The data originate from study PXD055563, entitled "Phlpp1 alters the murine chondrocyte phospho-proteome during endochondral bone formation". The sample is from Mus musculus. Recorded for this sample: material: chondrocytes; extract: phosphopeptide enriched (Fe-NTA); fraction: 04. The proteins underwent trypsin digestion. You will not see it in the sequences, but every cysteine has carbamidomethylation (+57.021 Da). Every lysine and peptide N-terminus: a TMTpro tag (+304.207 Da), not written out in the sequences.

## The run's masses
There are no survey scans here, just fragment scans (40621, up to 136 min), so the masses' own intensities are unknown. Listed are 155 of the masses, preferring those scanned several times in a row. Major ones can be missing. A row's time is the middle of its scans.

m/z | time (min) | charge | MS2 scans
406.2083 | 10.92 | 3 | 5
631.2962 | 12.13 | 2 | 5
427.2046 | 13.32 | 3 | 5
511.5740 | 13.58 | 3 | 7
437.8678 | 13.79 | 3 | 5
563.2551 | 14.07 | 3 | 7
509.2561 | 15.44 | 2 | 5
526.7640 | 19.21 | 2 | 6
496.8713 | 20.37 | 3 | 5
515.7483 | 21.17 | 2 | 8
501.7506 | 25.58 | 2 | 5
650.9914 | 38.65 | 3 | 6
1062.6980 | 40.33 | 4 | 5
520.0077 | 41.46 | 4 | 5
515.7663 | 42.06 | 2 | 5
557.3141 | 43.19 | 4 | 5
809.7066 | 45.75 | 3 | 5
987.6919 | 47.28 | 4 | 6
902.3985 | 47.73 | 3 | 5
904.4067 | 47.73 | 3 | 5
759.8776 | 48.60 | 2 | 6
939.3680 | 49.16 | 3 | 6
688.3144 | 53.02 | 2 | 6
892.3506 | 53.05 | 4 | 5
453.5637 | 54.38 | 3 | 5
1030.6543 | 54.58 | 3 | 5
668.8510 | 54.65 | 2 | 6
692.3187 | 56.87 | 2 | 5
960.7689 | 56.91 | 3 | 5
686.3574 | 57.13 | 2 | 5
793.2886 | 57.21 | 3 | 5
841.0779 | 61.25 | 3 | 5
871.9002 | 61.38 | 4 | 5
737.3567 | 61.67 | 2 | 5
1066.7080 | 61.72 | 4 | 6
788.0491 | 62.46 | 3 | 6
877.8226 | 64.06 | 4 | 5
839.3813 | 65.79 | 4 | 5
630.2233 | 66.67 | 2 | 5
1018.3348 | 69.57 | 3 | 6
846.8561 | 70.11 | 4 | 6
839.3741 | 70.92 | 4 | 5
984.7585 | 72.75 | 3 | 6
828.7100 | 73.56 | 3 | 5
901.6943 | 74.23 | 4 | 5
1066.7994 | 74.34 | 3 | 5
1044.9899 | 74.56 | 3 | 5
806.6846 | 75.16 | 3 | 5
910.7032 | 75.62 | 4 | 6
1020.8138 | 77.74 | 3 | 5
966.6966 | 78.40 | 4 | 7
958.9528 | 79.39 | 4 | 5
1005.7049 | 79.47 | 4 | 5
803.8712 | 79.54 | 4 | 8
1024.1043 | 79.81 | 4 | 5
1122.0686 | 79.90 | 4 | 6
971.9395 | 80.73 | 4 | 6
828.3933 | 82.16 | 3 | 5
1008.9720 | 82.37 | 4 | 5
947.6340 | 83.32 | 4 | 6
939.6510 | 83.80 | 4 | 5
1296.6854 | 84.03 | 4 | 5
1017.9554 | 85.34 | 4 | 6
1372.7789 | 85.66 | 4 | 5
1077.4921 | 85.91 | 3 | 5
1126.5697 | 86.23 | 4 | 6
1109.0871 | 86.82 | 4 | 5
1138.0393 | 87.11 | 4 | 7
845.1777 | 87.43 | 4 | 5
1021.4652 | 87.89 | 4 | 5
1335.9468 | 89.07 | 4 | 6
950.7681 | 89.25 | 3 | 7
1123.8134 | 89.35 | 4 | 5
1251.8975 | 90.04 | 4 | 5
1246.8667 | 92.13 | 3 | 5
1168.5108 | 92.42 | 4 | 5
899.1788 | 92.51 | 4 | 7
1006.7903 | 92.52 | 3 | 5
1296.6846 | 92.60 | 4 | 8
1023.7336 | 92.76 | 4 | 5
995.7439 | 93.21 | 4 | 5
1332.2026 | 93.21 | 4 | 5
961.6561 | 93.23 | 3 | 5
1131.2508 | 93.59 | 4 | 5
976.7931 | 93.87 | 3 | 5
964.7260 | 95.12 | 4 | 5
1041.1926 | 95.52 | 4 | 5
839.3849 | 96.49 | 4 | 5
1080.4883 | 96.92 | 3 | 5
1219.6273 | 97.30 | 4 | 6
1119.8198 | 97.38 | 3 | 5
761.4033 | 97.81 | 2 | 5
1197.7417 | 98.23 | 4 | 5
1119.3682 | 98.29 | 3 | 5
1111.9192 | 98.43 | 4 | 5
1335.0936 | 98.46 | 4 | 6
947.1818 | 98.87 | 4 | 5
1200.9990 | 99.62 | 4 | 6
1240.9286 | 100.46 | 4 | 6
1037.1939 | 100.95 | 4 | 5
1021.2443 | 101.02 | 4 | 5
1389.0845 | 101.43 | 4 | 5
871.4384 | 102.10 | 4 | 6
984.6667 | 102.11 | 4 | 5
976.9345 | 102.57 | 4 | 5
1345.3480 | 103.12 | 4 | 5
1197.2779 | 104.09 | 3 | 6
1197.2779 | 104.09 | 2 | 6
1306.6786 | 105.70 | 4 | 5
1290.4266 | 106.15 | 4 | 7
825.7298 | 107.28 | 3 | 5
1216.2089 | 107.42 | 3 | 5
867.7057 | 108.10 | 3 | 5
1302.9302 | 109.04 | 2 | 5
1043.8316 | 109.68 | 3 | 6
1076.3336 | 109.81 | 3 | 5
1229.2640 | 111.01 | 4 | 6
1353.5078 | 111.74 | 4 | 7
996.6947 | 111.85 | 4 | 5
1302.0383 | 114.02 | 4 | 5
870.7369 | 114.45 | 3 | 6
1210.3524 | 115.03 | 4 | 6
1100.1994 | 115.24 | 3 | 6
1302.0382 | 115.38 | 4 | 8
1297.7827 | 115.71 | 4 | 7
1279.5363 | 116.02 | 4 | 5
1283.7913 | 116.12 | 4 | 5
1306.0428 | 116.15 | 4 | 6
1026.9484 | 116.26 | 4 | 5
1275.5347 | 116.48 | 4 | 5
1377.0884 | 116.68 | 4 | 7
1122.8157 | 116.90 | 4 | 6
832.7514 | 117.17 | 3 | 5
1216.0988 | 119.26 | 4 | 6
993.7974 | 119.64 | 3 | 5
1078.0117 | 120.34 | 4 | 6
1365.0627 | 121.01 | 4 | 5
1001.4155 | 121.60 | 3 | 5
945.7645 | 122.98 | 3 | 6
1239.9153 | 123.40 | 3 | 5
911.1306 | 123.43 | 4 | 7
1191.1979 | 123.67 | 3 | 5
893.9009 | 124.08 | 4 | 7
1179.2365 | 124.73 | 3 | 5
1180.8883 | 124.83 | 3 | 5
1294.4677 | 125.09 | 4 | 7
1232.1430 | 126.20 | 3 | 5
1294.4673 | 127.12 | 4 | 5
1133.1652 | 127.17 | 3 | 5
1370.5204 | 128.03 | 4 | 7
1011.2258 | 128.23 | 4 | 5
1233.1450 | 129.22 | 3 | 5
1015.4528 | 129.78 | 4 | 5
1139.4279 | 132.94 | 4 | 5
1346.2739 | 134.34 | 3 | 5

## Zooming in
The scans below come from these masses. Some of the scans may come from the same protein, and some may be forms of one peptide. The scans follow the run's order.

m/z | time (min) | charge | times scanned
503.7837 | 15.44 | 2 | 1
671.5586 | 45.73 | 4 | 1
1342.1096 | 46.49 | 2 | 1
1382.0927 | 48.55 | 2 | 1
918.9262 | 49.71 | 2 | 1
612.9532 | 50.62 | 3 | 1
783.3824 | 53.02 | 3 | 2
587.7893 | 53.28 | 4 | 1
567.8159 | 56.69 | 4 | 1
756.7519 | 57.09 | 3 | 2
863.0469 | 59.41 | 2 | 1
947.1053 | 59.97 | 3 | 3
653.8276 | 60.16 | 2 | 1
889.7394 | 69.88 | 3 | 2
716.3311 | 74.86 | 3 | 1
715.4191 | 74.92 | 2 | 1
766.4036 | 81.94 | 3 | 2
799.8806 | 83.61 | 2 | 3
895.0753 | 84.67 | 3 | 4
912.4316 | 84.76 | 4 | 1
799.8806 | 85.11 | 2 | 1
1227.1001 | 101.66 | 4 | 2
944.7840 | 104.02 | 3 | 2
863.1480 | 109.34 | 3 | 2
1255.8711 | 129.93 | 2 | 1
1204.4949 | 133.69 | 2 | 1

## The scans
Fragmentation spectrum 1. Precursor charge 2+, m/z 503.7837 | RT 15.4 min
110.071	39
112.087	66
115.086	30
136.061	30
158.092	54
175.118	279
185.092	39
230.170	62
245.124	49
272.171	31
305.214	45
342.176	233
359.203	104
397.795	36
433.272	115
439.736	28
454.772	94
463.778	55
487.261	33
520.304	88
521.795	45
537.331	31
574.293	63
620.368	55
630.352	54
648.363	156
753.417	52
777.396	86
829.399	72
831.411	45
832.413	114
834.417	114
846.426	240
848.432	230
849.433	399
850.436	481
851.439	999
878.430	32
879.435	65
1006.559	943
Proposed sequence: unknown

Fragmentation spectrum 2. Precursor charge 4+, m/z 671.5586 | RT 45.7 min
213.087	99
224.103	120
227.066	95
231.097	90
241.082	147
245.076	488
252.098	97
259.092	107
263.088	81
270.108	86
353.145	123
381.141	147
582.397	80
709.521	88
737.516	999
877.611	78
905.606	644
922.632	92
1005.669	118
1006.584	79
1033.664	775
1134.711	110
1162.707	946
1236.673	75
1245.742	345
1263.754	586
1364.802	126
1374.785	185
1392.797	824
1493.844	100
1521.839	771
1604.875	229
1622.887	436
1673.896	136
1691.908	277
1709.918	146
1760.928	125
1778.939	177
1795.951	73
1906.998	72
Proposed sequence: KPAQETEETSS(+79.97)QESAEED (0.45); alternatively KPAQETEETSSQES(+79.97)AEED (0.30); alternatively KPAQETEETS(+79.97)SQESAEED (0.15)
Same sequence; the site is what is uncertain.
From: High mobility group protein HMGI-C (Hmga2, P52927)
Assigned peaks (first sequence):
213.087	99	int(ET-H2O)
224.103	120	unknown
227.066	95	unknown
231.097	90	int(ET)
241.082	147	int(EE-H2O)
245.076	488	y2-H2O
252.098	97	unknown
259.092	107	int(EE)
263.088	81	y2
270.108	86	unknown
353.145	123	unknown
381.141	147	unknown
582.397	80	unknown
709.521	88	a1
737.516	999	b1
877.611	78	a3
905.606	644	b3
922.632	92	unknown
1005.669	118	a4
1006.584	79	unknown
1033.664	775	b4
1134.711	110	a5
1162.707	946	b5
1236.673	75	unknown
1245.742	345	b6-H2O
1263.754	586	b6
1364.802	126	a7
1374.785	185	b7-H2O
1392.797	824	b7
1493.844	100	a8
1521.839	771	b8
1604.875	229	b9-H2O
1622.887	436	b9
1673.896	136	unknown
1691.908	277	b10-H2O
1709.918	146	b10
1760.928	125	unknown
1778.939	177	b11-H3PO4
1795.951	73	unknown
1906.998	72	b12-H3PO4

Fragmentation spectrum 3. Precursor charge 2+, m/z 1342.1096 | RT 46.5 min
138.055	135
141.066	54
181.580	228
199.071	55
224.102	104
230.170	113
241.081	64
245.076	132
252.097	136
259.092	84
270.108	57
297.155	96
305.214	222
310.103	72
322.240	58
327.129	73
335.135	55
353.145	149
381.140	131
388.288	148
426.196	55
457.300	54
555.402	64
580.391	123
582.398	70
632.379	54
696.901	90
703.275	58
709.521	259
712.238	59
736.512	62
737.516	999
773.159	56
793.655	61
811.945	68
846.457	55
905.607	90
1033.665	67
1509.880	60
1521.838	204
Proposed sequence: KPAQETEETS(+79.97)SQESAEED (0.65); alternatively KPAQETEETSSQES(+79.97)AEED (0.10); alternatively KPAQETEETSS(+79.97)QESAEED (0.10)
Same sequence; the site is what is uncertain.
From: High mobility group protein HMGI-C (Hmga2, P52927)
Assigned peaks (first sequence):
138.055	135	unknown
141.066	54	unknown
181.580	228	unknown
199.071	55	unknown
224.102	104	unknown
230.170	113	unknown
241.081	64	unknown
245.076	132	y2-H2O
252.097	136	unknown
259.092	84	unknown
270.108	57	unknown
297.155	96	int(PAQ)
305.214	222	intact tag
310.103	72	unknown
322.240	58	unknown
327.129	73	unknown
335.135	55	unknown
353.145	149	unknown
381.140	131	unknown
388.288	148	unknown
426.196	55	int(PAQE)
457.300	54	unknown
555.402	64	unknown
580.391	123	unknown
582.398	70	unknown
632.379	54	unknown
696.901	90	unknown
703.275	58	unknown
709.521	259	a1
712.238	59	unknown
736.512	62	unknown
737.516	999	b1
773.159	56	unknown
793.655	61	unknown
811.945	68	b9++
846.457	55	b10-H3PO4++
905.607	90	b3
1033.665	67	b4
1509.880	60	unknown
1521.838	204	b8

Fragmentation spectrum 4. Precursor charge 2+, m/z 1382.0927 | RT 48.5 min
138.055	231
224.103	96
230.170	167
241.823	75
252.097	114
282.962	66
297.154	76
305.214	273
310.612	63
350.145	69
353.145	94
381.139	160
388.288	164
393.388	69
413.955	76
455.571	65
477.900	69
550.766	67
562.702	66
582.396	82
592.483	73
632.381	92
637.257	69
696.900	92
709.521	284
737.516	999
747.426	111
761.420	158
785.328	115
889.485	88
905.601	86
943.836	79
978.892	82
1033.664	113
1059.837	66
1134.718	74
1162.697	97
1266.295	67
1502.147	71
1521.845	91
Proposed sequence: KPAQETEETSS(+79.97)QES(+79.97)AEED (0.25); alternatively KPAQETEETS(+79.97)SQES(+79.97)AEED (0.20); alternatively KPAQETEETS(+79.97)S(+79.97)QESAEED (0.15); alternatively KPAQETEET(+79.97)SSQES(+79.97)AEED (0.10)
Same sequence; the site is what is uncertain.
From: High mobility group protein HMGI-C (Hmga2, P52927), if the peptide is right
Assigned peaks (first sequence):
138.055	231	unknown
224.103	96	unknown
230.170	167	unknown
241.823	75	unknown
252.097	114	unknown
282.962	66	unknown
297.154	76	int(PAQ)
305.214	273	intact tag
310.612	63	unknown
350.145	69	unknown
353.145	94	unknown
381.139	160	unknown
388.288	164	unknown
393.388	69	unknown
413.955	76	unknown
455.571	65	unknown
477.900	69	unknown
550.766	67	unknown
562.702	66	unknown
582.396	82	unknown
592.483	73	unknown
632.381	92	unknown
637.257	69	unknown
696.900	92	unknown
709.521	284	a1
737.516	999	b1
747.426	111	unknown
761.420	158	unknown
785.328	115	unknown
889.485	88	unknown
905.601	86	b3
943.836	79	unknown
978.892	82	unknown
1033.664	113	b4
1059.837	66	unknown
1134.718	74	a5
1162.697	97	b5
1266.295	67	unknown
1502.147	71	unknown
1521.845	91	b8

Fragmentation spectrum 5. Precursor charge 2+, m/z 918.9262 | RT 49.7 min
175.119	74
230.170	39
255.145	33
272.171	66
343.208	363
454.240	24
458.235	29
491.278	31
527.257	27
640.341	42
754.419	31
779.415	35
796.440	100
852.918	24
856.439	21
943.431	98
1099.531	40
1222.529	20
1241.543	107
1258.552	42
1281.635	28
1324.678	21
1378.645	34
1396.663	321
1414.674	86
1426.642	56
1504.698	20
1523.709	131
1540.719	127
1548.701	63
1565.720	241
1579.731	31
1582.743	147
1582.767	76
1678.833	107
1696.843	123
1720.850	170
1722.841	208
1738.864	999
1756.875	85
Proposed sequence: GESSYDRLS(+79.97)DAPR (0.99)
From: Melanoma inhibitory activity protein 2 (Mia2, Q91ZV0)
Assigned peaks:
175.119	74	y1
230.170	39	unknown
255.145	33	y2-NH3
272.171	66	y2
343.208	363	y3
454.240	24	unknown
458.235	29	y4
491.278	31	b2
527.257	27	y5-H3PO4
640.341	42	y6-H3PO4
754.419	31	unknown
779.415	35	unknown
796.440	100	y7-H3PO4
852.918	24	unknown
856.439	21	unknown
943.431	98	b6
1099.531	40	b7
1222.529	20	unknown
1241.543	107	unknown
1258.552	42	unknown
1281.635	28	b9-H3PO4
1324.678	21	unknown
1378.645	34	unknown
1396.663	321	b10-H3PO4
1414.674	86	unknown
1426.642	56	unknown
1504.698	20	unknown
1523.709	131	unknown
1540.719	127	unknown
1548.701	63	unknown
1565.720	241	unknown
1579.731	31	unknown
1582.743	147	unknown
1582.767	76	unknown
1678.833	107	unknown
1696.843	123	unknown
1720.850	170	unknown
1722.841	208	unknown
1738.864	999	unknown
1756.875	85	unknown

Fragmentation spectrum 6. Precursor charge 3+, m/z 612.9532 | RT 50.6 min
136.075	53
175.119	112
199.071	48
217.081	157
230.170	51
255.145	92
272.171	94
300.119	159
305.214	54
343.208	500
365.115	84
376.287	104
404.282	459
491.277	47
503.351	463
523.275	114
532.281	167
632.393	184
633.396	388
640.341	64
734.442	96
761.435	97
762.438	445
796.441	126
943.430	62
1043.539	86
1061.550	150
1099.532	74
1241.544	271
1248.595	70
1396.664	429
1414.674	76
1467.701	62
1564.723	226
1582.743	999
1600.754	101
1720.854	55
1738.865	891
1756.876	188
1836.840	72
Same neutral mass as scan 5, at another charge. Recurring here: that scan's b2, b6, b7, y1, y2 and y3.
Proposed sequence: GESSYDRLS(+79.97)DAPR (0.99)
From: Melanoma inhibitory activity protein 2 (Mia2, Q91ZV0)
Assigned peaks:
136.075	53	imm(Y)
175.119	112	y1
199.071	48	unknown
217.081	157	unknown
230.170	51	unknown
255.145	92	y2-NH3
272.171	94	y2
300.119	159	unknown
305.214	54	intact tag
343.208	500	y3
365.115	84	unknown
376.287	104	unknown
404.282	459	unknown
491.277	47	b2
503.351	463	unknown
523.275	114	unknown
532.281	167	unknown
632.393	184	unknown
633.396	388	unknown
640.341	64	y6-H3PO4
734.442	96	unknown
761.435	97	unknown
762.438	445	unknown
796.441	126	y7-H3PO4
943.430	62	b6
1043.539	86	unknown
1061.550	150	unknown
1099.532	74	b7
1241.544	271	unknown
1248.595	70	y11-H3PO4
1396.664	429	b10-H3PO4
1414.674	76	unknown
1467.701	62	b11-H3PO4
1564.723	226	unknown
1582.743	999	unknown
1600.754	101	unknown
1720.854	55	unknown
1738.865	891	unknown
1756.876	188	unknown
1836.840	72	precursor

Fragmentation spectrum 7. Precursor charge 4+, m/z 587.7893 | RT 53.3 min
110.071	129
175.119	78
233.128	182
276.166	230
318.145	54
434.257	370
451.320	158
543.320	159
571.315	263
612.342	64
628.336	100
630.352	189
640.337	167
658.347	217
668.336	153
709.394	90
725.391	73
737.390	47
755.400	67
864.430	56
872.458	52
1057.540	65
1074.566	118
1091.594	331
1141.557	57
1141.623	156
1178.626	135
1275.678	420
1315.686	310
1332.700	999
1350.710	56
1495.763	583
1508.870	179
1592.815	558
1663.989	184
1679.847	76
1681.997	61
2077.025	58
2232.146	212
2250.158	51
Proposed sequence: EHSPYGPSPLGRPPS(+79.97)ETR (0.90)
From: Melanoma inhibitory activity protein 2 (Mia2, Q91ZV0)
Assigned peaks:
110.071	129	imm(H)
175.119	78	y1
233.128	182	unknown
276.166	230	y2
318.145	54	int(PYG)
434.257	370	b1
451.320	158	unknown
543.320	159	a2
571.315	263	b2
612.342	64	unknown
628.336	100	unknown
630.352	189	a3
640.337	167	b3-H2O
658.347	217	b3
668.336	153	y6-H3PO4
709.394	90	unknown
725.391	73	unknown
737.390	47	b4-H2O
755.400	67	b4
864.430	56	unknown
872.458	52	unknown
1057.540	65	unknown
1074.566	118	unknown
1091.594	331	y10-H3PO4
1141.557	57	b8-H2O
1141.623	156	unknown
1178.626	135	y11-H3PO4
1275.678	420	y12-H3PO4
1315.686	310	unknown
1332.700	999	y13-H3PO4
1350.710	56	unknown
1495.763	583	y14-H3PO4
1508.870	179	unknown
1592.815	558	y15-H3PO4
1663.989	184	unknown
1679.847	76	y16-H3PO4
1681.997	61	unknown
2077.025	58	unknown
2232.146	212	unknown
2250.158	51	unknown

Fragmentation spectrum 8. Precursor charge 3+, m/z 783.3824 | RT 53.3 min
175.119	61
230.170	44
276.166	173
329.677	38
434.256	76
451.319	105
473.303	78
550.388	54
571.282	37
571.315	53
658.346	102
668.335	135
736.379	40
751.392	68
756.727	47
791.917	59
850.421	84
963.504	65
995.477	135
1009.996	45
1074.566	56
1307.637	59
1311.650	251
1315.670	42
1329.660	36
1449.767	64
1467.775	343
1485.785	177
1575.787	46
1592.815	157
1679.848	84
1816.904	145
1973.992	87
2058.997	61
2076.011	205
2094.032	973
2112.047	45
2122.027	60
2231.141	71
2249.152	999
Same neutral mass as scan 7, at another charge and at about the same time. The peaks in common include scan 7's b1, b2, b3, y1 and y2.
Proposed sequence: EHSPYGPSPLGRPPS(+79.97)ETR (0.85)
From: Melanoma inhibitory activity protein 2 (Mia2, Q91ZV0)
Assigned peaks:
175.119	61	y1
230.170	44	unknown
276.166	173	y2
329.677	38	b3++
434.256	76	b1
451.319	105	unknown
473.303	78	unknown
550.388	54	unknown
571.282	37	y5-H3PO4
571.315	53	b2
658.346	102	b3
668.335	135	y6-H3PO4
736.379	40	unknown
751.392	68	unknown
756.727	47	unknown
791.917	59	b12++
850.421	84	unknown
963.504	65	unknown
995.477	135	unknown
1009.996	45	unknown
1074.566	56	unknown
1307.637	59	unknown
1311.650	251	unknown
1315.670	42	unknown
1329.660	36	unknown
1449.767	64	unknown
1467.775	343	unknown
1485.785	177	unknown
1575.787	46	unknown
1592.815	157	y15-H3PO4
1679.848	84	y16-H3PO4
1816.904	145	y17-H3PO4
1973.992	87	unknown
2058.997	61	unknown
2076.011	205	unknown
2094.032	973	unknown
2112.047	45	unknown
2122.027	60	unknown
2231.141	71	unknown
2249.152	999	unknown

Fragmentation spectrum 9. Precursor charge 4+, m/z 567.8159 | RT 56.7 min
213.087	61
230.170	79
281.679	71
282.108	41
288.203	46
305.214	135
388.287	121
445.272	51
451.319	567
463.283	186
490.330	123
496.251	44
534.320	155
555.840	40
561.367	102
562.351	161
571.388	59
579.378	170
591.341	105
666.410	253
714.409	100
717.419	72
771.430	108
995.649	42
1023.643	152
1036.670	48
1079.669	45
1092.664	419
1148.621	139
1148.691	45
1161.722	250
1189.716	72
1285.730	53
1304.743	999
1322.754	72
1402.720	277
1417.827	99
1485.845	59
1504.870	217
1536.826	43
Proposed sequence: GTAGKSPDLS(+79.97)SQK (0.65); alternatively GTAGKS(+79.97)PDLSSQK (0.30)
Same sequence; the site is what is uncertain.
From: 1-phosphatidylinositol 3-phosphate 5-kinase (Pikfyve, Q9Z1T6)
Assigned peaks (first sequence):
213.087	61	int(PD)
230.170	79	unknown
281.679	71	y2-NH3++
282.108	41	unknown
288.203	46	unknown
305.214	135	intact tag
388.287	121	unknown
445.272	51	b2-H2O
451.319	567	y1
463.283	186	b2
490.330	123	int(GK)
496.251	44	unknown
534.320	155	b3
555.840	40	b6++
561.367	102	y2-H2O
562.351	161	y2-NH3
571.388	59	unknown
579.378	170	y2
591.341	105	b4
666.410	253	y3
714.409	100	unknown
717.419	72	unknown
771.430	108	unknown
995.649	42	a5
1023.643	152	b5
1036.670	48	unknown
1079.669	45	unknown
1092.664	419	b6-H2O
1148.621	139	unknown
1148.691	45	unknown
1161.722	250	unknown
1189.716	72	b7-H2O
1285.730	53	unknown
1304.743	999	b8-H2O
1322.754	72	b8
1402.720	277	unknown
1417.827	99	b9-H2O
1485.845	59	unknown
1504.870	217	b10-H3PO4
1536.826	43	unknown

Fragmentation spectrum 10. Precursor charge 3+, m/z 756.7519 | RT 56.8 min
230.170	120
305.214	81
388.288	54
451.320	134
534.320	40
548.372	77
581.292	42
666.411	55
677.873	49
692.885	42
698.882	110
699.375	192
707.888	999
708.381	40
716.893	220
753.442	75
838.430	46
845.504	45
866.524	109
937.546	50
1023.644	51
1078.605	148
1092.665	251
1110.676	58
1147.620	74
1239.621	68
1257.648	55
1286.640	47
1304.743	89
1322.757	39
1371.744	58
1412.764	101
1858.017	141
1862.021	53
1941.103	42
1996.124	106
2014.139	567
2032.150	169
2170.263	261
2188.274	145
Proposed sequence: GTAGKS(+79.97)PDLSSQK (0.99)
From: 1-phosphatidylinositol 3-phosphate 5-kinase (Pikfyve, Q9Z1T6)
Assigned peaks:
230.170	120	unknown
305.214	81	intact tag
388.288	54	unknown
451.320	134	y1
534.320	40	b3
548.372	77	unknown
581.292	42	unknown
666.411	55	y3
677.873	49	unknown
692.885	42	unknown
698.882	110	unknown
699.375	192	unknown
707.888	999	unknown
708.381	40	unknown
716.893	220	unknown
753.442	75	y4
838.430	46	unknown
845.504	45	unknown
866.524	109	y5
937.546	50	unknown
1023.644	51	b5
1078.605	148	y7
1092.665	251	b6-H3PO4
1110.676	58	unknown
1147.620	74	y8-H3PO4
1239.621	68	unknown
1257.648	55	unknown
1286.640	47	unknown
1304.743	89	b8-H3PO4
1322.757	39	unknown
1371.744	58	unknown
1412.764	101	unknown
1858.017	141	unknown
1862.021	53	unknown
1941.103	42	unknown
1996.124	106	unknown
2014.139	567	unknown
2032.150	169	unknown
2170.263	261	unknown
2188.274	145	unknown

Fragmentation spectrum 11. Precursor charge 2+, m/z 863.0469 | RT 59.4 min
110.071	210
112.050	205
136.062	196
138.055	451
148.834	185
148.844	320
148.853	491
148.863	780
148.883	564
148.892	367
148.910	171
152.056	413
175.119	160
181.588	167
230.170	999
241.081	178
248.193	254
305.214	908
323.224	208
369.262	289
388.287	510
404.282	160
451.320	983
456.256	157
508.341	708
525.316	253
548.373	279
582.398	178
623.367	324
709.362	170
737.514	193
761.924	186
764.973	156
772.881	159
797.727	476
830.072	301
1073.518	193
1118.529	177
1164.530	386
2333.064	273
Proposed sequence: no reliable match

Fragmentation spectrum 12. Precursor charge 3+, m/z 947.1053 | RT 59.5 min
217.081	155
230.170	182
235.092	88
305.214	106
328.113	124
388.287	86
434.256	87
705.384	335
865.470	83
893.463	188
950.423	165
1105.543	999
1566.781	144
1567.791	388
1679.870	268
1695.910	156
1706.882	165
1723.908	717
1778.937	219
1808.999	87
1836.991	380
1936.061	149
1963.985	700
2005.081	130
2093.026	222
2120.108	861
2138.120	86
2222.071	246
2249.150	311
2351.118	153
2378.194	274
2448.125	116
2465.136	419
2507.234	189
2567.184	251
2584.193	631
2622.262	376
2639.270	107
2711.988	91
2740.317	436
Proposed sequence: ERDTSPDKGELVS(+79.97)DEEEDT (0.99)
From: TBC1 domain family member 2B (Tbc1d2b, Q3U0J8)
Assigned peaks:
217.081	155	y2-H2O
230.170	182	unknown
235.092	88	y2
305.214	106	intact tag
328.113	124	unknown
388.287	86	unknown
434.256	87	b1
705.384	335	b3
865.470	83	a5
893.463	188	b5
950.423	165	unknown
1105.543	999	b7
1566.781	144	unknown
1567.791	388	unknown
1679.870	268	unknown
1695.910	156	a10
1706.882	165	b10-NH3
1723.908	717	b10
1778.937	219	unknown
1808.999	87	a11
1836.991	380	b11
1936.061	149	b12
1963.985	700	unknown
2005.081	130	b13-H3PO4
2093.026	222	unknown
2120.108	861	b14-H3PO4
2138.120	86	unknown
2222.071	246	unknown
2249.150	311	b15-H3PO4
2351.118	153	unknown
2378.194	274	b16-H3PO4
2448.125	116	unknown
2465.136	419	unknown
2507.234	189	b17-H3PO4
2567.184	251	unknown
2584.193	631	unknown
2622.262	376	b18-H3PO4
2639.270	107	unknown
2711.988	91	unknown
2740.317	436	unknown

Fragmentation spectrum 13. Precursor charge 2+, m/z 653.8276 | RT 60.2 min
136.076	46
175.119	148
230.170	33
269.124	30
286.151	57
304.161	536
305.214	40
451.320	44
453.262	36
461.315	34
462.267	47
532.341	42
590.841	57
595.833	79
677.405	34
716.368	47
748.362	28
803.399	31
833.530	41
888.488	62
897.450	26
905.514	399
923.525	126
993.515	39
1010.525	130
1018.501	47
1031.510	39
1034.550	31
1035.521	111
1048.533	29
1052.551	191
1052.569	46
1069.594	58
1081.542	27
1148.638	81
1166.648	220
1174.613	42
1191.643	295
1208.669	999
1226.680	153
Proposed sequence: RFS(+79.97)LDER (0.99)
From: Lysine-specific demethylase 3B (Kdm3b, Q6ZPY7)
Assigned peaks:
136.076	46	unknown
175.119	148	y1
230.170	33	unknown
269.124	30	unknown
286.151	57	y2-H2O
304.161	536	y2
305.214	40	intact tag
451.320	44	unknown
453.262	36	b5-H3PO4++
461.315	34	b1
462.267	47	unknown
532.341	42	unknown
590.841	57	unknown
595.833	79	unknown
677.405	34	b3-H3PO4
716.368	47	unknown
748.362	28	y6-H3PO4
803.399	31	unknown
833.530	41	unknown
888.488	62	unknown
897.450	26	unknown
905.514	399	b5-H3PO4
923.525	126	unknown
993.515	39	unknown
1010.525	130	unknown
1018.501	47	unknown
1031.510	39	unknown
1034.550	31	b6-H3PO4
1035.521	111	unknown
1048.533	29	unknown
1052.551	191	unknown
1052.569	46	unknown
1069.594	58	unknown
1081.542	27	unknown
1148.638	81	unknown
1166.648	220	unknown
1174.613	42	unknown
1191.643	295	unknown
1208.669	999	unknown
1226.680	153	unknown

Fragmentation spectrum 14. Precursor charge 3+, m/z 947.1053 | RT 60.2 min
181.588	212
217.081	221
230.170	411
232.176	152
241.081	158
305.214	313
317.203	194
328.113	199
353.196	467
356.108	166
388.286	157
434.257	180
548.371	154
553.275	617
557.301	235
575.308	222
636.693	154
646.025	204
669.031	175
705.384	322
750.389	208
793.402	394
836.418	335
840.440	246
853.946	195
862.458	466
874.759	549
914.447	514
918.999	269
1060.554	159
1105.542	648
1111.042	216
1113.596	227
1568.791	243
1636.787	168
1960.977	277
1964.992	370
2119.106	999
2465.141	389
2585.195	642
The same precursor as scan 12. Recurring here: that scan's b1, b3 and b7.
Proposed sequence: ERDTSPDKGELVS(+79.97)DEEEDT (0.90)
From: TBC1 domain family member 2B (Tbc1d2b, Q3U0J8)
Assigned peaks:
181.588	212	unknown
217.081	221	y2-H2O
230.170	411	unknown
232.176	152	unknown
241.081	158	unknown
305.214	313	intact tag
317.203	194	unknown
328.113	199	unknown
353.196	467	b3++
356.108	166	unknown
388.286	157	unknown
434.257	180	b1
548.371	154	unknown
553.275	617	b7++
557.301	235	unknown
575.308	222	unknown
636.693	154	unknown
646.025	204	unknown
669.031	175	unknown
705.384	322	b3
750.389	208	unknown
793.402	394	unknown
836.418	335	unknown
840.440	246	unknown
853.946	195	b10-NH3++
862.458	466	b10++
874.759	549	unknown
914.447	514	precursor-H3PO4+++
918.999	269	b11++
1060.554	159	b14-H3PO4++
1105.542	648	b7
1111.042	216	unknown
1113.596	227	unknown
1568.791	243	unknown
1636.787	168	y12-H3PO4
1960.977	277	unknown
1964.992	370	unknown
2119.106	999	unknown
2465.141	389	unknown
2585.195	642	unknown

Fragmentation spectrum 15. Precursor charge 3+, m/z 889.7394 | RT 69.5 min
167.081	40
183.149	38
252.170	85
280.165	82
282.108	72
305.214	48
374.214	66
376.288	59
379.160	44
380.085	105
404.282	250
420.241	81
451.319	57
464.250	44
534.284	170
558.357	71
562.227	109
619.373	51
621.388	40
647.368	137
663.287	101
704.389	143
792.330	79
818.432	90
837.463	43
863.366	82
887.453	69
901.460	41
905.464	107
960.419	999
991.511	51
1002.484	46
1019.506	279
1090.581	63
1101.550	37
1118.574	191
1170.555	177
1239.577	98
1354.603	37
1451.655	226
Proposed sequence: DNLGNSNVPDS(+79.97)PIPAECEAAGR (0.99)
From: Melanoma inhibitory activity protein 2 (Mia2, Q91ZV0)
Assigned peaks:
167.081	40	unknown
183.149	38	unknown
252.170	85	unknown
280.165	82	unknown
282.108	72	unknown
305.214	48	intact tag
374.214	66	y4
376.288	59	unknown
379.160	44	unknown
380.085	105	int(PDS(+79.97))
404.282	250	unknown
420.241	81	b1
451.319	57	unknown
464.250	44	unknown
534.284	170	b2
558.357	71	unknown
562.227	109	unknown
619.373	51	a3
621.388	40	unknown
647.368	137	b3
663.287	101	y6
704.389	143	b4
792.330	79	y7
818.432	90	b5
837.463	43	unknown
863.366	82	y8
887.453	69	b6-H2O
901.460	41	unknown
905.464	107	b6
960.419	999	y9
991.511	51	a7
1002.484	46	b7-NH3
1019.506	279	b7
1090.581	63	a8
1101.550	37	b8-NH3
1118.574	191	b8
1170.555	177	y11
1239.577	98	y12-H3PO4
1354.603	37	y13-H3PO4
1451.655	226	y14-H3PO4

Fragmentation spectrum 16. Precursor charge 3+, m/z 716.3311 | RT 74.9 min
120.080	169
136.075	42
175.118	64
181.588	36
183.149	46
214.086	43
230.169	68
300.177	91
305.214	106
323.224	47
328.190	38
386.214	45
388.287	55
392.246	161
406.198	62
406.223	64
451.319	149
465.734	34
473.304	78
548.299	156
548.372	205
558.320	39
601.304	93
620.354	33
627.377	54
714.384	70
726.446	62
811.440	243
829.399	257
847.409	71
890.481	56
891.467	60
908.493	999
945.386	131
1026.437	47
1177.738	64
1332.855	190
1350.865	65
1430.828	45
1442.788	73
Proposed sequence: SSS(+79.97)PSDFM(+15.99)PPLSQGPGR (0.75); alternatively SS(+79.97)SPSDFM(+15.99)PPLSQGPGR (0.15); alternatively SSSPS(+79.97)DFM(+15.99)PPLSQGPGR (0.05)
Same sequence; the site is what is uncertain.
From: Ubiquitin carboxyl-terminal hydrolase 54 (Usp54, Q8BL06)
Assigned peaks (first sequence):
120.080	169	imm(F)
136.075	42	unknown
175.118	64	y1
181.588	36	unknown
183.149	46	unknown
214.086	43	unknown
230.169	68	unknown
300.177	91	unknown
305.214	106	intact tag
323.224	47	unknown
328.190	38	unknown
386.214	45	y4
388.287	55	unknown
392.246	161	b1
406.198	62	unknown
406.223	64	y8++
451.319	149	unknown
465.734	34	unknown
473.304	78	unknown
548.299	156	b3-H3PO4
548.372	205	unknown
558.320	39	unknown
601.304	93	y6
620.354	33	unknown
627.377	54	unknown
714.384	70	y7
726.446	62	unknown
811.440	243	y8
829.399	257	unknown
847.409	71	b6-H3PO4
890.481	56	y9-H2O
891.467	60	y9-NH3
908.493	999	y9
945.386	131	b6
1026.437	47	unknown
1177.738	64	unknown
1332.855	190	unknown
1350.865	65	unknown
1430.828	45	unknown
1442.788	73	unknown

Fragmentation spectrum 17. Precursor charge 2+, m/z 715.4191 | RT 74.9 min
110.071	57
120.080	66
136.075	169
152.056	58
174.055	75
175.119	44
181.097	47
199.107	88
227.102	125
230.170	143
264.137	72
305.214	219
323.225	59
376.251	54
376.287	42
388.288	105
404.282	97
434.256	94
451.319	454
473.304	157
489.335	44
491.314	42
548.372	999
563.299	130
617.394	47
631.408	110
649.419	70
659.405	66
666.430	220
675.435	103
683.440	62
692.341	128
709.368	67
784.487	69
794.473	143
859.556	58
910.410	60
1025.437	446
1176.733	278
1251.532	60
Proposed sequence: VS(+79.97)PLTPK (0.99)
From: Lysine-specific demethylase 3B (Kdm3b, Q6ZPY7)
Assigned peaks:
110.071	57	unknown
120.080	66	unknown
136.075	169	unknown
152.056	58	unknown
174.055	75	unknown
175.119	44	unknown
181.097	47	int(TP-H2O)
199.107	88	int(TP)
227.102	125	unknown
230.170	143	unknown
264.137	72	unknown
305.214	219	intact tag
323.225	59	unknown
376.251	54	unknown
376.287	42	a1
388.288	105	unknown
404.282	97	b1
434.256	94	unknown
451.319	454	y1
473.304	157	b2-H3PO4
489.335	44	unknown
491.314	42	unknown
548.372	999	y2
563.299	130	unknown
617.394	47	unknown
631.408	110	y3-H2O
649.419	70	y3
659.405	66	unknown
666.430	220	precursor-H3PO4++
675.435	103	unknown
683.440	62	b4-H3PO4
692.341	128	unknown
709.368	67	unknown
784.487	69	b5-H3PO4
794.473	143	unknown
859.556	58	y5
910.410	60	unknown
1025.437	446	unknown
1176.733	278	unknown
1251.532	60	unknown

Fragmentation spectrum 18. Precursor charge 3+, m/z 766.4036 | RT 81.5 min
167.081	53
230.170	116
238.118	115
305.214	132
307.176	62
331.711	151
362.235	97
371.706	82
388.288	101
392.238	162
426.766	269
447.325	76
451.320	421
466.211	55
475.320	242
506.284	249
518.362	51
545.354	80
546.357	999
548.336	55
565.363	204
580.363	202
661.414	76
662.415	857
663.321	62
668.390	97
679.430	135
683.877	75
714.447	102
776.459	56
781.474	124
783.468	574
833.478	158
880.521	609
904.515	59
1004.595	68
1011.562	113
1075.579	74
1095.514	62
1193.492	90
Proposed sequence: GIAPAS(+79.97)PMLGNAGNPNK (0.99)
From: MAP/microtubule affinity-regulating kinase 3 (Mark3, Q03141)
Assigned peaks:
167.081	53	unknown
230.170	116	unknown
238.118	115	unknown
305.214	132	intact tag
307.176	62	unknown
331.711	151	y3++
362.235	97	b1
371.706	82	unknown
388.288	101	unknown
392.238	162	unknown
426.766	269	unknown
447.325	76	a2
451.320	421	y1
466.211	55	unknown
475.320	242	b2
506.284	249	unknown
518.362	51	a3
545.354	80	unknown
546.357	999	b3
548.336	55	y2-NH3
565.363	204	y2
580.363	202	unknown
661.414	76	unknown
662.415	857	y3
663.321	62	unknown
668.390	97	unknown
679.430	135	unknown
683.877	75	unknown
714.447	102	b5
776.459	56	y4
781.474	124	unknown
783.468	574	b6-H3PO4
833.478	158	y5
880.521	609	b7-H3PO4
904.515	59	y6
1004.595	68	unknown
1011.562	113	b8-H3PO4
1075.579	74	y8
1095.514	62	unknown
1193.492	90	unknown

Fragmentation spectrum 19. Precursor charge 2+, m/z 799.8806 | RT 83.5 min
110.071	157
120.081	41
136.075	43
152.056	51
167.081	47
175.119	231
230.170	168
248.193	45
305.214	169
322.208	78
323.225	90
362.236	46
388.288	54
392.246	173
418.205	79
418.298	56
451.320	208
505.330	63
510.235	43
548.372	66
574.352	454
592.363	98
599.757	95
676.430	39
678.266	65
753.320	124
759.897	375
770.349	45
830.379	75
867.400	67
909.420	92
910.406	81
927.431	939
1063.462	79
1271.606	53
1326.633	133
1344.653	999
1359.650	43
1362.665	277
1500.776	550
Proposed sequence: SLS(+79.97)PPWEQDR (0.99)
From: Melanoma inhibitory activity protein 2 (Mia2, Q91ZV0)
Assigned peaks:
110.071	157	unknown
120.081	41	unknown
136.075	43	unknown
152.056	51	unknown
167.081	47	unknown
175.119	231	y1
230.170	168	unknown
248.193	45	unknown
305.214	169	intact tag
322.208	78	unknown
323.225	90	unknown
362.236	46	unknown
388.288	54	unknown
392.246	173	b1
418.205	79	y3
418.298	56	unknown
451.320	208	unknown
505.330	63	b2
510.235	43	int(PPWE)
548.372	66	unknown
574.352	454	b3-H3PO4
592.363	98	unknown
599.757	95	unknown
676.430	39	unknown
678.266	65	unknown
753.320	124	int(PPWEQD)
759.897	375	unknown
770.349	45	unknown
830.379	75	y6
867.400	67	unknown
909.420	92	y7-H2O
910.406	81	y7-NH3
927.431	939	y7
1063.462	79	unknown
1271.606	53	unknown
1326.633	133	unknown
1344.653	999	unknown
1359.650	43	unknown
1362.665	277	unknown
1500.776	550	unknown

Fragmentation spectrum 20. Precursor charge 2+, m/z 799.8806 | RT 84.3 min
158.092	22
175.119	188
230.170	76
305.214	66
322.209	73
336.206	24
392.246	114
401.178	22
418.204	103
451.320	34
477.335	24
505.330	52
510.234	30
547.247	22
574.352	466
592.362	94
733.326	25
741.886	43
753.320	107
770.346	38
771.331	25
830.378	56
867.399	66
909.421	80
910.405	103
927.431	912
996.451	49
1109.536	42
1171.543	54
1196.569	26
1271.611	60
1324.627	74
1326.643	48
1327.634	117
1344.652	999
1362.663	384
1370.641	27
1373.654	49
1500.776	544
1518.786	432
Same precursor as scan 19. The peaks in common include that scan's b1, b2, y1, y3, y6 and y7.
Proposed sequence: SLS(+79.97)PPWEQDR (0.99)
From: Melanoma inhibitory activity protein 2 (Mia2, Q91ZV0)
Assigned peaks:
158.092	22	y1-NH3
175.119	188	y1
230.170	76	unknown
305.214	66	intact tag
322.209	73	unknown
336.206	24	unknown
392.246	114	b1
401.178	22	y3-NH3
418.204	103	y3
451.320	34	unknown
477.335	24	a2
505.330	52	b2
510.234	30	int(PPWE)
547.247	22	y4
574.352	466	b3-H3PO4
592.362	94	unknown
733.326	25	y5
741.886	43	unknown
753.320	107	int(PPWEQD)
770.346	38	unknown
771.331	25	unknown
830.378	56	y6
867.399	66	unknown
909.421	80	y7-H2O
910.405	103	y7-NH3
927.431	912	y7
996.451	49	y8-H3PO4
1109.536	42	y9-H3PO4
1171.543	54	unknown
1196.569	26	unknown
1271.611	60	unknown
1324.627	74	unknown
1326.643	48	unknown
1327.634	117	unknown
1344.652	999	unknown
1362.663	384	unknown
1370.641	27	unknown
1373.654	49	unknown
1500.776	544	unknown
1518.786	432	unknown

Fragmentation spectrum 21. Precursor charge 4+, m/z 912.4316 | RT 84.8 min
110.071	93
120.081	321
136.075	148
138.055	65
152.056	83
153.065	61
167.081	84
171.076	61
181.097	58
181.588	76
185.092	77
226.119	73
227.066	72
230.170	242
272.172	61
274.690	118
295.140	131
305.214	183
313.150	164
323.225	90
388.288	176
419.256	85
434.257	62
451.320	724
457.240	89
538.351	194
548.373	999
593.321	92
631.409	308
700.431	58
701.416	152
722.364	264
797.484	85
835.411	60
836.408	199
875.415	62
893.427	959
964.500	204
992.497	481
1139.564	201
Proposed sequence: GGSSENGVFPSQVSSADDFSSTSAQPST(+79.97)PK (0.80)
From: Zinc finger protein 292 (Zfp292, Q9Z2U2), if the peptide is right
Assigned peaks:
110.071	93	unknown
120.081	321	imm(F)
136.075	148	unknown
138.055	65	unknown
152.056	83	unknown
153.065	61	unknown
167.081	84	int(PS-H2O)
171.076	61	unknown
181.097	58	unknown
181.588	76	unknown
185.092	77	int(PS)
226.119	73	int(QP)
227.066	72	unknown
230.170	242	unknown
272.172	61	unknown
274.690	118	y2++
295.140	131	int(PSQ-H2O)
305.214	183	intact tag
313.150	164	int(PSQ)
323.225	90	unknown
388.288	176	unknown
419.256	85	b2
434.257	62	unknown
451.320	724	y1
457.240	89	y5++
538.351	194	unknown
548.373	999	y2
593.321	92	b4
631.409	308	y3-H3PO4
700.431	58	unknown
701.416	152	unknown
722.364	264	b5
797.484	85	unknown
835.411	60	unknown
836.408	199	b6
875.415	62	b7-H2O
893.427	959	b7
964.500	204	a8
992.497	481	b8
1139.564	201	b9

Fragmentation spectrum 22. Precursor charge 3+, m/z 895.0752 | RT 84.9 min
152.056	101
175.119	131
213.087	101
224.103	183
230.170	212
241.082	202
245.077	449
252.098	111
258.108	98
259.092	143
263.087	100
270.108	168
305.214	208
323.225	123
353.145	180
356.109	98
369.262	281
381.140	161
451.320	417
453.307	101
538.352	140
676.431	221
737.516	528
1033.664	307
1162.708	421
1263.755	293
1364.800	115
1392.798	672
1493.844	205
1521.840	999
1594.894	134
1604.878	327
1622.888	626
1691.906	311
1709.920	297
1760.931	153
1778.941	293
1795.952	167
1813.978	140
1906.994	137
Proposed sequence: KPAQETEETSS(+79.97)QESAEED (0.40); alternatively KPAQETEETS(+79.97)SQESAEED (0.25); alternatively KPAQETEETSSQES(+79.97)AEED (0.20); alternatively KPAQETEET(+79.97)SSQESAEED (0.10)
Same sequence; the site is what is uncertain.
From: High mobility group protein HMGI-C (Hmga2, P52927)
Assigned peaks (first sequence):
152.056	101	unknown
175.119	131	unknown
213.087	101	unknown
224.103	183	unknown
230.170	212	unknown
241.082	202	int(EE-H2O)
245.077	449	y2-H2O
252.098	111	unknown
258.108	98	int(QE)
259.092	143	int(EE)
263.087	100	y2
270.108	168	unknown
305.214	208	intact tag
323.225	123	unknown
353.145	180	unknown
356.109	98	unknown
369.262	281	b1++
381.140	161	unknown
451.320	417	unknown
453.307	101	b3++
538.352	140	unknown
676.431	221	unknown
737.516	528	b1
1033.664	307	b4
1162.708	421	b5
1263.755	293	b6
1364.800	115	a7
1392.798	672	b7
1493.844	205	a8
1521.840	999	b8
1594.894	134	a9
1604.878	327	b9-H2O
1622.888	626	b9
1691.906	311	b10-H2O
1709.920	297	b10
1760.931	153	unknown
1778.941	293	b11-H3PO4
1795.952	167	unknown
1813.978	140	unknown
1906.994	137	b12-H3PO4

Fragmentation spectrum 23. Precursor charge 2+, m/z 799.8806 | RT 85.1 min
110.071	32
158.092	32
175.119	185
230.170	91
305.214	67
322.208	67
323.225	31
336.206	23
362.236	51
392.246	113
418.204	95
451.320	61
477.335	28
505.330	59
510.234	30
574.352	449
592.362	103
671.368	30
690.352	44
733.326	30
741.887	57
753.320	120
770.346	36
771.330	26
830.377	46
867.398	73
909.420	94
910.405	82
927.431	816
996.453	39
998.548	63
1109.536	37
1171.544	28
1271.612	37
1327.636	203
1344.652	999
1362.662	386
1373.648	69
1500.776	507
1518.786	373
Same precursor as scan 19, but 2 min later. Shared peaks include that scan's b1, b2, y1, y3, y6 and y7.
Proposed sequence: SLS(+79.97)PPWEQDR (0.99)
From: Melanoma inhibitory activity protein 2 (Mia2, Q91ZV0)
Assigned peaks:
110.071	32	unknown
158.092	32	y1-NH3
175.119	185	y1
230.170	91	unknown
305.214	67	intact tag
322.208	67	unknown
323.225	31	unknown
336.206	23	unknown
362.236	51	unknown
392.246	113	b1
418.204	95	y3
451.320	61	unknown
477.335	28	a2
505.330	59	b2
510.234	30	int(PPWE)
574.352	449	b3-H3PO4
592.362	103	unknown
671.368	30	unknown
690.352	44	unknown
733.326	30	y5
741.887	57	unknown
753.320	120	int(PPWEQD)
770.346	36	unknown
771.330	26	unknown
830.377	46	y6
867.398	73	unknown
909.420	94	y7-H2O
910.405	82	y7-NH3
927.431	816	y7
996.453	39	y8-H3PO4
998.548	63	unknown
1109.536	37	y9-H3PO4
1171.544	28	unknown
1271.612	37	unknown
1327.636	203	unknown
1344.652	999	unknown
1362.662	386	unknown
1373.648	69	unknown
1500.776	507	unknown
1518.786	373	unknown

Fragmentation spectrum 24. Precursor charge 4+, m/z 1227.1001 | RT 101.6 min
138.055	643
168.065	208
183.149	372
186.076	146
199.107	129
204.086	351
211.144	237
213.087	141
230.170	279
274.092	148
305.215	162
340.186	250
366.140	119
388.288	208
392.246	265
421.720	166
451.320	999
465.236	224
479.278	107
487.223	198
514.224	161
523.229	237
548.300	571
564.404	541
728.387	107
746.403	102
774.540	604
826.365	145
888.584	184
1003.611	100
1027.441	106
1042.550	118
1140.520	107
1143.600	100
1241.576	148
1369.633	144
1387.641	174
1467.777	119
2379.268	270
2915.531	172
Proposed sequence: SSS(+79.97)PTNS(+79.97)LTQPIEM(+15.99)PTLSSSPTEERPTVGPGQQDNPLLK (0.45); alternatively SSS(+79.97)PTNSLTQPIEM(+15.99)PTLSSS(+79.97)PTEERPTVGPGQQDNPLLK (0.20); alternatively SSS(+79.97)PT(+79.97)NSLTQPIEM(+15.99)PTLSSSPTEERPTVGPGQQDNPLLK (0.05)
Same sequence; the site is what is uncertain.
From: Lysine-specific demethylase 3B (Kdm3b, Q6ZPY7), if the peptide is right
Assigned peaks (first sequence):
138.055	643	unknown
168.065	208	unknown
183.149	372	int(PI-CO)
186.076	146	unknown
199.107	129	int(PT)
204.086	351	unknown
211.144	237	int(PI)
213.087	141	unknown
230.170	279	unknown
274.092	148	unknown
305.215	162	intact tag
340.186	250	int(PIE)
366.140	119	unknown
388.288	208	unknown
392.246	265	b1
421.720	166	unknown
451.320	999	y1
465.236	224	unknown
479.278	107	b2
487.223	198	int(PIEM(+15.99))
514.224	161	unknown
523.229	237	unknown
548.300	571	b3-H3PO4
564.404	541	y2
728.387	107	unknown
746.403	102	b5-H3PO4
774.540	604	y4
826.365	145	b5-H2O
888.584	184	y5
1003.611	100	y6
1027.441	106	b7-H3PO4
1042.550	118	unknown
1140.520	107	b8-H3PO4
1143.600	100	unknown
1241.576	148	b9-H3PO4
1369.633	144	b10-H3PO4
1387.641	174	unknown
1467.777	119	y25-H2O++
2379.268	270	unknown
2915.531	172	unknown

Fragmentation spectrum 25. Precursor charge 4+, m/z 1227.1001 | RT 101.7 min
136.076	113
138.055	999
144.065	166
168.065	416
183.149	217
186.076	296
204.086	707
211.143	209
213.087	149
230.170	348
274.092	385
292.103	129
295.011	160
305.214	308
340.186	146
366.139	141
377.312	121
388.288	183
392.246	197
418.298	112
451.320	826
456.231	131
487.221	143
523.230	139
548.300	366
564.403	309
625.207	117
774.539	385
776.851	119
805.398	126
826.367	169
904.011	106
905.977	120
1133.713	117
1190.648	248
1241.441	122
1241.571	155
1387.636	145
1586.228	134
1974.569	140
Proposed sequence: SSS(+79.97)PTNSLTQPIEM(+15.99)PTLSSS(+79.97)PTEERPTVGPGQQDNPLLK (0.25); alternatively SS(+79.97)SPTNSLTQPIEM(+15.99)PTLSSS(+79.97)PTEERPTVGPGQQDNPLLK (0.05); alternatively SSS(+79.97)PTNSLTQPIEM(+15.99)PTLS(+79.97)SSPTEERPTVGPGQQDNPLLK (0.05); alternatively SSS(+79.97)PTNSLTQPIEM(+15.99)PTLSS(+79.97)SPTEERPTVGPGQQDNPLLK (0.05)
Same sequence; the site is what is uncertain.
From: Lysine-specific demethylase 3B (Kdm3b, Q6ZPY7), if the peptide is right
Assigned peaks (first sequence):
136.076	113	unknown
138.055	999	unknown
144.065	166	unknown
168.065	416	unknown
183.149	217	unknown
186.076	296	unknown
204.086	707	unknown
211.143	209	unknown
213.087	149	unknown
230.170	348	unknown
274.092	385	unknown
292.103	129	unknown
295.011	160	unknown
305.214	308	intact tag
340.186	146	int(PIE)
366.139	141	unknown
377.312	121	unknown
388.288	183	unknown
392.246	197	b1
418.298	112	unknown
451.320	826	y1
456.231	131	unknown
487.221	143	int(PIEM(+15.99))
523.230	139	unknown
548.300	366	b3-H3PO4
564.403	309	y2
625.207	117	unknown
774.539	385	y4
776.851	119	unknown
805.398	126	unknown
826.367	169	b5-H2O
904.011	106	unknown
905.977	120	unknown
1133.713	117	unknown
1190.648	248	y19++
1241.441	122	unknown
1241.571	155	b9-H2O
1387.636	145	b10
1586.228	134	unknown
1974.569	140	unknown

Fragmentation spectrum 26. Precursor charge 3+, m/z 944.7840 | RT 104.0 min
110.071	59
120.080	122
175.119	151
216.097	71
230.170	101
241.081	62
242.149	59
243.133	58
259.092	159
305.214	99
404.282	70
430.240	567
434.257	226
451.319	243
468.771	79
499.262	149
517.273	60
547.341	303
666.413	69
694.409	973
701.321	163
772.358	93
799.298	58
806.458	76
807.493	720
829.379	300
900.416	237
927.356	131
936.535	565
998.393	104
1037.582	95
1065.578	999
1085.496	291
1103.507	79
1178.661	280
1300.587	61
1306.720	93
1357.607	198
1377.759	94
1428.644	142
Proposed sequence: ELFIEEIQAGSQGQAGASDS(+79.97)PSAR (0.85); alternatively ELFIEEIQAGSQGQAGAS(+79.97)DSPSAR (0.15)
Same sequence; the site is what is uncertain.
From: Homeobox protein cut-like 1 (Cux1, P53564)
Assigned peaks (first sequence):
110.071	59	unknown
120.080	122	imm(F)
175.119	151	y1
216.097	71	int(SQ)
230.170	101	unknown
241.081	62	int(EE-H2O)
242.149	59	int(IQ)
243.133	58	int(IE)
259.092	159	int(EE)
305.214	99	intact tag
404.282	70	unknown
430.240	567	y4
434.257	226	b1
451.319	243	unknown
468.771	79	unknown
499.262	149	y5-H3PO4
517.273	60	unknown
547.341	303	b2
666.413	69	a3
694.409	973	b3
701.321	163	y7-H3PO4
772.358	93	y8-H3PO4
799.298	58	y7
806.458	76	unknown
807.493	720	b4
829.379	300	y9-H3PO4
900.416	237	y10-H3PO4
927.356	131	y9
936.535	565	b5
998.393	104	y10
1037.582	95	a6
1065.578	999	b6
1085.496	291	y12-H3PO4
1103.507	79	unknown
1178.661	280	b7
1300.587	61	y14-H3PO4
1306.720	93	b8
1357.607	198	y15-H3PO4
1377.759	94	b9
1428.644	142	y16-H3PO4

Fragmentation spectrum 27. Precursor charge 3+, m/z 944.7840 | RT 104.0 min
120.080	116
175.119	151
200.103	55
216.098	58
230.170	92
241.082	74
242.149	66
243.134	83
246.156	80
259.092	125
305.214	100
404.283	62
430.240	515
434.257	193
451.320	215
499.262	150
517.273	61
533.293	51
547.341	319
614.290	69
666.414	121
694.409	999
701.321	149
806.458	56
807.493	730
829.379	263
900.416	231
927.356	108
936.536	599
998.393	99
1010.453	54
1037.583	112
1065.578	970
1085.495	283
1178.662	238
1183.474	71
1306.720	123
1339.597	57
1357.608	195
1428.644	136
The same precursor as scan 26 and at about the same time. Shared peaks include that scan's b5, b6, b7, b8, y1, y4, y9 and y10.
Proposed sequence: ELFIEEIQAGSQGQAGASDS(+79.97)PSAR (0.95)
From: Homeobox protein cut-like 1 (Cux1, P53564)
Assigned peaks:
120.080	116	imm(F)
175.119	151	y1
200.103	55	int(QA)
216.098	58	int(SQ)
230.170	92	unknown
241.082	74	int(EE-H2O)
242.149	66	int(IQ)
243.134	83	int(IE)
246.156	80	y2
259.092	125	int(EE)
305.214	100	intact tag
404.283	62	unknown
430.240	515	y4
434.257	193	b1
451.320	215	unknown
499.262	150	y5-H3PO4
517.273	61	unknown
533.293	51	unknown
547.341	319	b2
614.290	69	y6-H3PO4
666.414	121	a3
694.409	999	b3
701.321	149	y7-H3PO4
806.458	56	unknown
807.493	730	b4
829.379	263	y9-H3PO4
900.416	231	y10-H3PO4
927.356	108	y9
936.536	599	b5
998.393	99	y10
1010.453	54	unknown
1037.583	112	a6
1065.578	970	b6
1085.495	283	y12-H3PO4
1178.662	238	b7
1183.474	71	y12
1306.720	123	b8
1339.597	57	unknown
1357.608	195	y15-H3PO4
1428.644	136	y16-H3PO4

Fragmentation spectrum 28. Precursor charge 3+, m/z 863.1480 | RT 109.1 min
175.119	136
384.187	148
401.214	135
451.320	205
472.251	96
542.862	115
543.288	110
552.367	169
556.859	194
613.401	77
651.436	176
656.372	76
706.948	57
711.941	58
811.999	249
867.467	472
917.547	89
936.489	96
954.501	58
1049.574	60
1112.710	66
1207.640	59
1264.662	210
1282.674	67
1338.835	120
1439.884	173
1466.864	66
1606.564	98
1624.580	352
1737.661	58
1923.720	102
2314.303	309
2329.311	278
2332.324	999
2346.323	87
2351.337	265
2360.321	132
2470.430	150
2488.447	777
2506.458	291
Proposed sequence: LRPLLSQLGGT(+79.97)LSPNLAAPER (0.65); alternatively LRPLLSQLGGTLS(+79.97)PNLAAPER (0.30)
Same sequence; the site is what is uncertain.
From: Rho guanine nucleotide exchange factor 1 (Arhgef1, Q61210)
Assigned peaks (first sequence):
175.119	136	y1
384.187	148	y3-NH3
401.214	135	y3
451.320	205	unknown
472.251	96	y4
542.862	115	unknown
543.288	110	y5
552.367	169	unknown
556.859	194	b7++
613.401	77	b8++
651.436	176	unknown
656.372	76	y6
706.948	57	unknown
711.941	58	b11-H3PO4++
811.999	249	b13-H3PO4++
867.467	472	y8
917.547	89	b15-H3PO4++
936.489	96	y9-H2O
954.501	58	y9
1049.574	60	y10-H2O
1112.710	66	b7
1207.640	59	y12-H3PO4
1264.662	210	y13-H3PO4
1282.674	67	unknown
1338.835	120	unknown
1439.884	173	unknown
1466.864	66	unknown
1606.564	98	unknown
1624.580	352	unknown
1737.661	58	unknown
1923.720	102	unknown
2314.303	309	unknown
2329.311	278	unknown
2332.324	999	unknown
2346.323	87	unknown
2351.337	265	unknown
2360.321	132	unknown
2470.430	150	unknown
2488.447	777	unknown
2506.458	291	unknown

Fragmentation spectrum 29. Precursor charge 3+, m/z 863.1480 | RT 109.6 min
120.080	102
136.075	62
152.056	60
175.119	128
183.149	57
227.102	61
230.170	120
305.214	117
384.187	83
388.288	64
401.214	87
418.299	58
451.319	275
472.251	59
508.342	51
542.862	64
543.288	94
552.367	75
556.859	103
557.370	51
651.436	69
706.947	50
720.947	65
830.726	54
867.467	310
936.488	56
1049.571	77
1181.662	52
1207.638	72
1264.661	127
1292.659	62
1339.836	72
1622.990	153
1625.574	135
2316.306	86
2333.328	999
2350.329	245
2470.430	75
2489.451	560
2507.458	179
Proposed sequence: LRPLLSQLGGTLS(+79.97)PNLAAPER (0.99)
From: Rho guanine nucleotide exchange factor 1 (Arhgef1, Q61210)
Assigned peaks:
120.080	102	unknown
136.075	62	unknown
152.056	60	unknown
175.119	128	y1
183.149	57	unknown
227.102	61	unknown
230.170	120	unknown
305.214	117	intact tag
384.187	83	y3-NH3
388.288	64	unknown
401.214	87	y3
418.299	58	b1
451.319	275	unknown
472.251	59	y4
508.342	51	unknown
542.862	64	unknown
543.288	94	y5
552.367	75	unknown
556.859	103	b7++
557.370	51	b2-NH3
651.436	69	unknown
706.947	50	unknown
720.947	65	b11++
830.726	54	unknown
867.467	310	y8
936.488	56	y9-H3PO4
1049.571	77	y10-H3PO4
1181.662	52	unknown
1207.638	72	y12-H3PO4
1264.661	127	y13-H3PO4
1292.659	62	unknown
1339.836	72	b10
1622.990	153	b13-H3PO4
1625.574	135	unknown
2316.306	86	unknown
2333.328	999	unknown
2350.329	245	unknown
2470.430	75	unknown
2489.451	560	unknown
2507.458	179	unknown

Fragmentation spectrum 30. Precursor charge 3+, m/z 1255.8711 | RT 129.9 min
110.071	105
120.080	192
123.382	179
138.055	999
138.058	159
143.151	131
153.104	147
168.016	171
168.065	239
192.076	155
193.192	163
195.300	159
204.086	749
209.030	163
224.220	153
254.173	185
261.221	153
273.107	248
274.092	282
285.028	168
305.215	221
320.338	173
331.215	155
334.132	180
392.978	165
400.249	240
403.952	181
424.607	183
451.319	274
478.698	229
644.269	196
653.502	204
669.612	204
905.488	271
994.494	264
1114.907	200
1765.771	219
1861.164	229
Proposed sequence: no confident match

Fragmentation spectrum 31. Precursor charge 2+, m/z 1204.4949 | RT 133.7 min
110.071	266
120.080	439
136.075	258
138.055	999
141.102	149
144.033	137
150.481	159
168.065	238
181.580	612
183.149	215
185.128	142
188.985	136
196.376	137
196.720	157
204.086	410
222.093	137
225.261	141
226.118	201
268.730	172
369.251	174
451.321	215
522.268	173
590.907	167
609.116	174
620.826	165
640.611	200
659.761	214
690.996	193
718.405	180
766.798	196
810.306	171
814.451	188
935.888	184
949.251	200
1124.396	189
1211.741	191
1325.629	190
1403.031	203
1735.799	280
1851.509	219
Proposed sequence: not identified

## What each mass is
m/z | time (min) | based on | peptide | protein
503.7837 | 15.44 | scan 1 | unknown | -
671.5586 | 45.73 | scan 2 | KPAQETEETSS(+79.97)QESAEED (site uncertain) | Hmga2
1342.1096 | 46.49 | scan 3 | KPAQETEETS(+79.97)SQESAEED (site uncertain) | Hmga2
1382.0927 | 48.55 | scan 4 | KPAQETEETSS(+79.97)QES(+79.97)AEED (only a guess) | Hmga2, if the peptide is right
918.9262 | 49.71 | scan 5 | GESSYDRLS(+79.97)DAPR | Mia2
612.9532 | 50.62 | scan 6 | GESSYDRLS(+79.97)DAPR | Mia2
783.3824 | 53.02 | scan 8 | EHSPYGPSPLGRPPS(+79.97)ETR | Mia2
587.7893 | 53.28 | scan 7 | EHSPYGPSPLGRPPS(+79.97)ETR | Mia2
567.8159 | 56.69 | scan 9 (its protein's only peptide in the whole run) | GTAGKSPDLS(+79.97)SQK (site uncertain) | Pikfyve (rests on one peptide)
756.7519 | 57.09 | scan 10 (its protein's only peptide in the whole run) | GTAGKS(+79.97)PDLSSQK | Pikfyve (rests on one peptide)
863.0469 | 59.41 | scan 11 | unknown | -
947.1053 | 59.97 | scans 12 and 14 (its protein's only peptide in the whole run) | ERDTSPDKGELVS(+79.97)DEEEDT | Tbc1d2b (rests on one peptide)
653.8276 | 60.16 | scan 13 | RFS(+79.97)LDER | Kdm3b
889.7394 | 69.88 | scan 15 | DNLGNSNVPDS(+79.97)PIPAECEAAGR | Mia2
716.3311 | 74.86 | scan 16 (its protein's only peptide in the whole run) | SSS(+79.97)PSDFM(+15.99)PPLSQGPGR (site uncertain) | Usp54 (rests on one peptide)
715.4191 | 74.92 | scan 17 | VS(+79.97)PLTPK | Kdm3b
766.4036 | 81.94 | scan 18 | GIAPAS(+79.97)PMLGNAGNPNK | Mark3
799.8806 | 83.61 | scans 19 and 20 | SLS(+79.97)PPWEQDR | Mia2
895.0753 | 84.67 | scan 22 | KPAQETEETSS(+79.97)QESAEED (site uncertain) | Hmga2
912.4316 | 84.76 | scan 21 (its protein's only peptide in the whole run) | GGSSENGVFPSQVSSADDFSSTSAQPST(+79.97)PK (uncertain) | Zfp292, if the peptide is right (rests on one peptide)
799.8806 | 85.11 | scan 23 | SLS(+79.97)PPWEQDR | Mia2
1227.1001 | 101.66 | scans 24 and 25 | SSS(+79.97)PTNS(+79.97)LTQPIEM(+15.99)PTLSSSPTEERPTVGPGQQDNPLLK (only a guess) | Kdm3b, if the peptide is right
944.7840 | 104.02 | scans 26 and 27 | ELFIEEIQAGSQGQAGASDS(+79.97)PSAR | Cux1
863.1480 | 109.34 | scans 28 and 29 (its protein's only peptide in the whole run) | LRPLLSQLGGTLS(+79.97)PNLAAPER | Arhgef1 (rests on one peptide)
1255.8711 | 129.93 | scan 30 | unknown | -
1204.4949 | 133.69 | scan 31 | unknown | -

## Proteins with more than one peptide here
- Scans 5, 6, 7, 8, 15, 19, 20 and 23: 4 peptides of Melanoma inhibitory activity protein 2 (Mia2, Q91ZV0). These scans cover residues 1110-1127, 1170-1182, 1188-1197 and 1261-1282 of its 1396 residues.
- Scans 13 and 17: 2 peptides of Lysine-specific demethylase 3B (Kdm3b, Q6ZPY7). These scans cover residues 797-803 and 1267-1273 of its 1762 residues. Scans 24 and 25 may belong here too.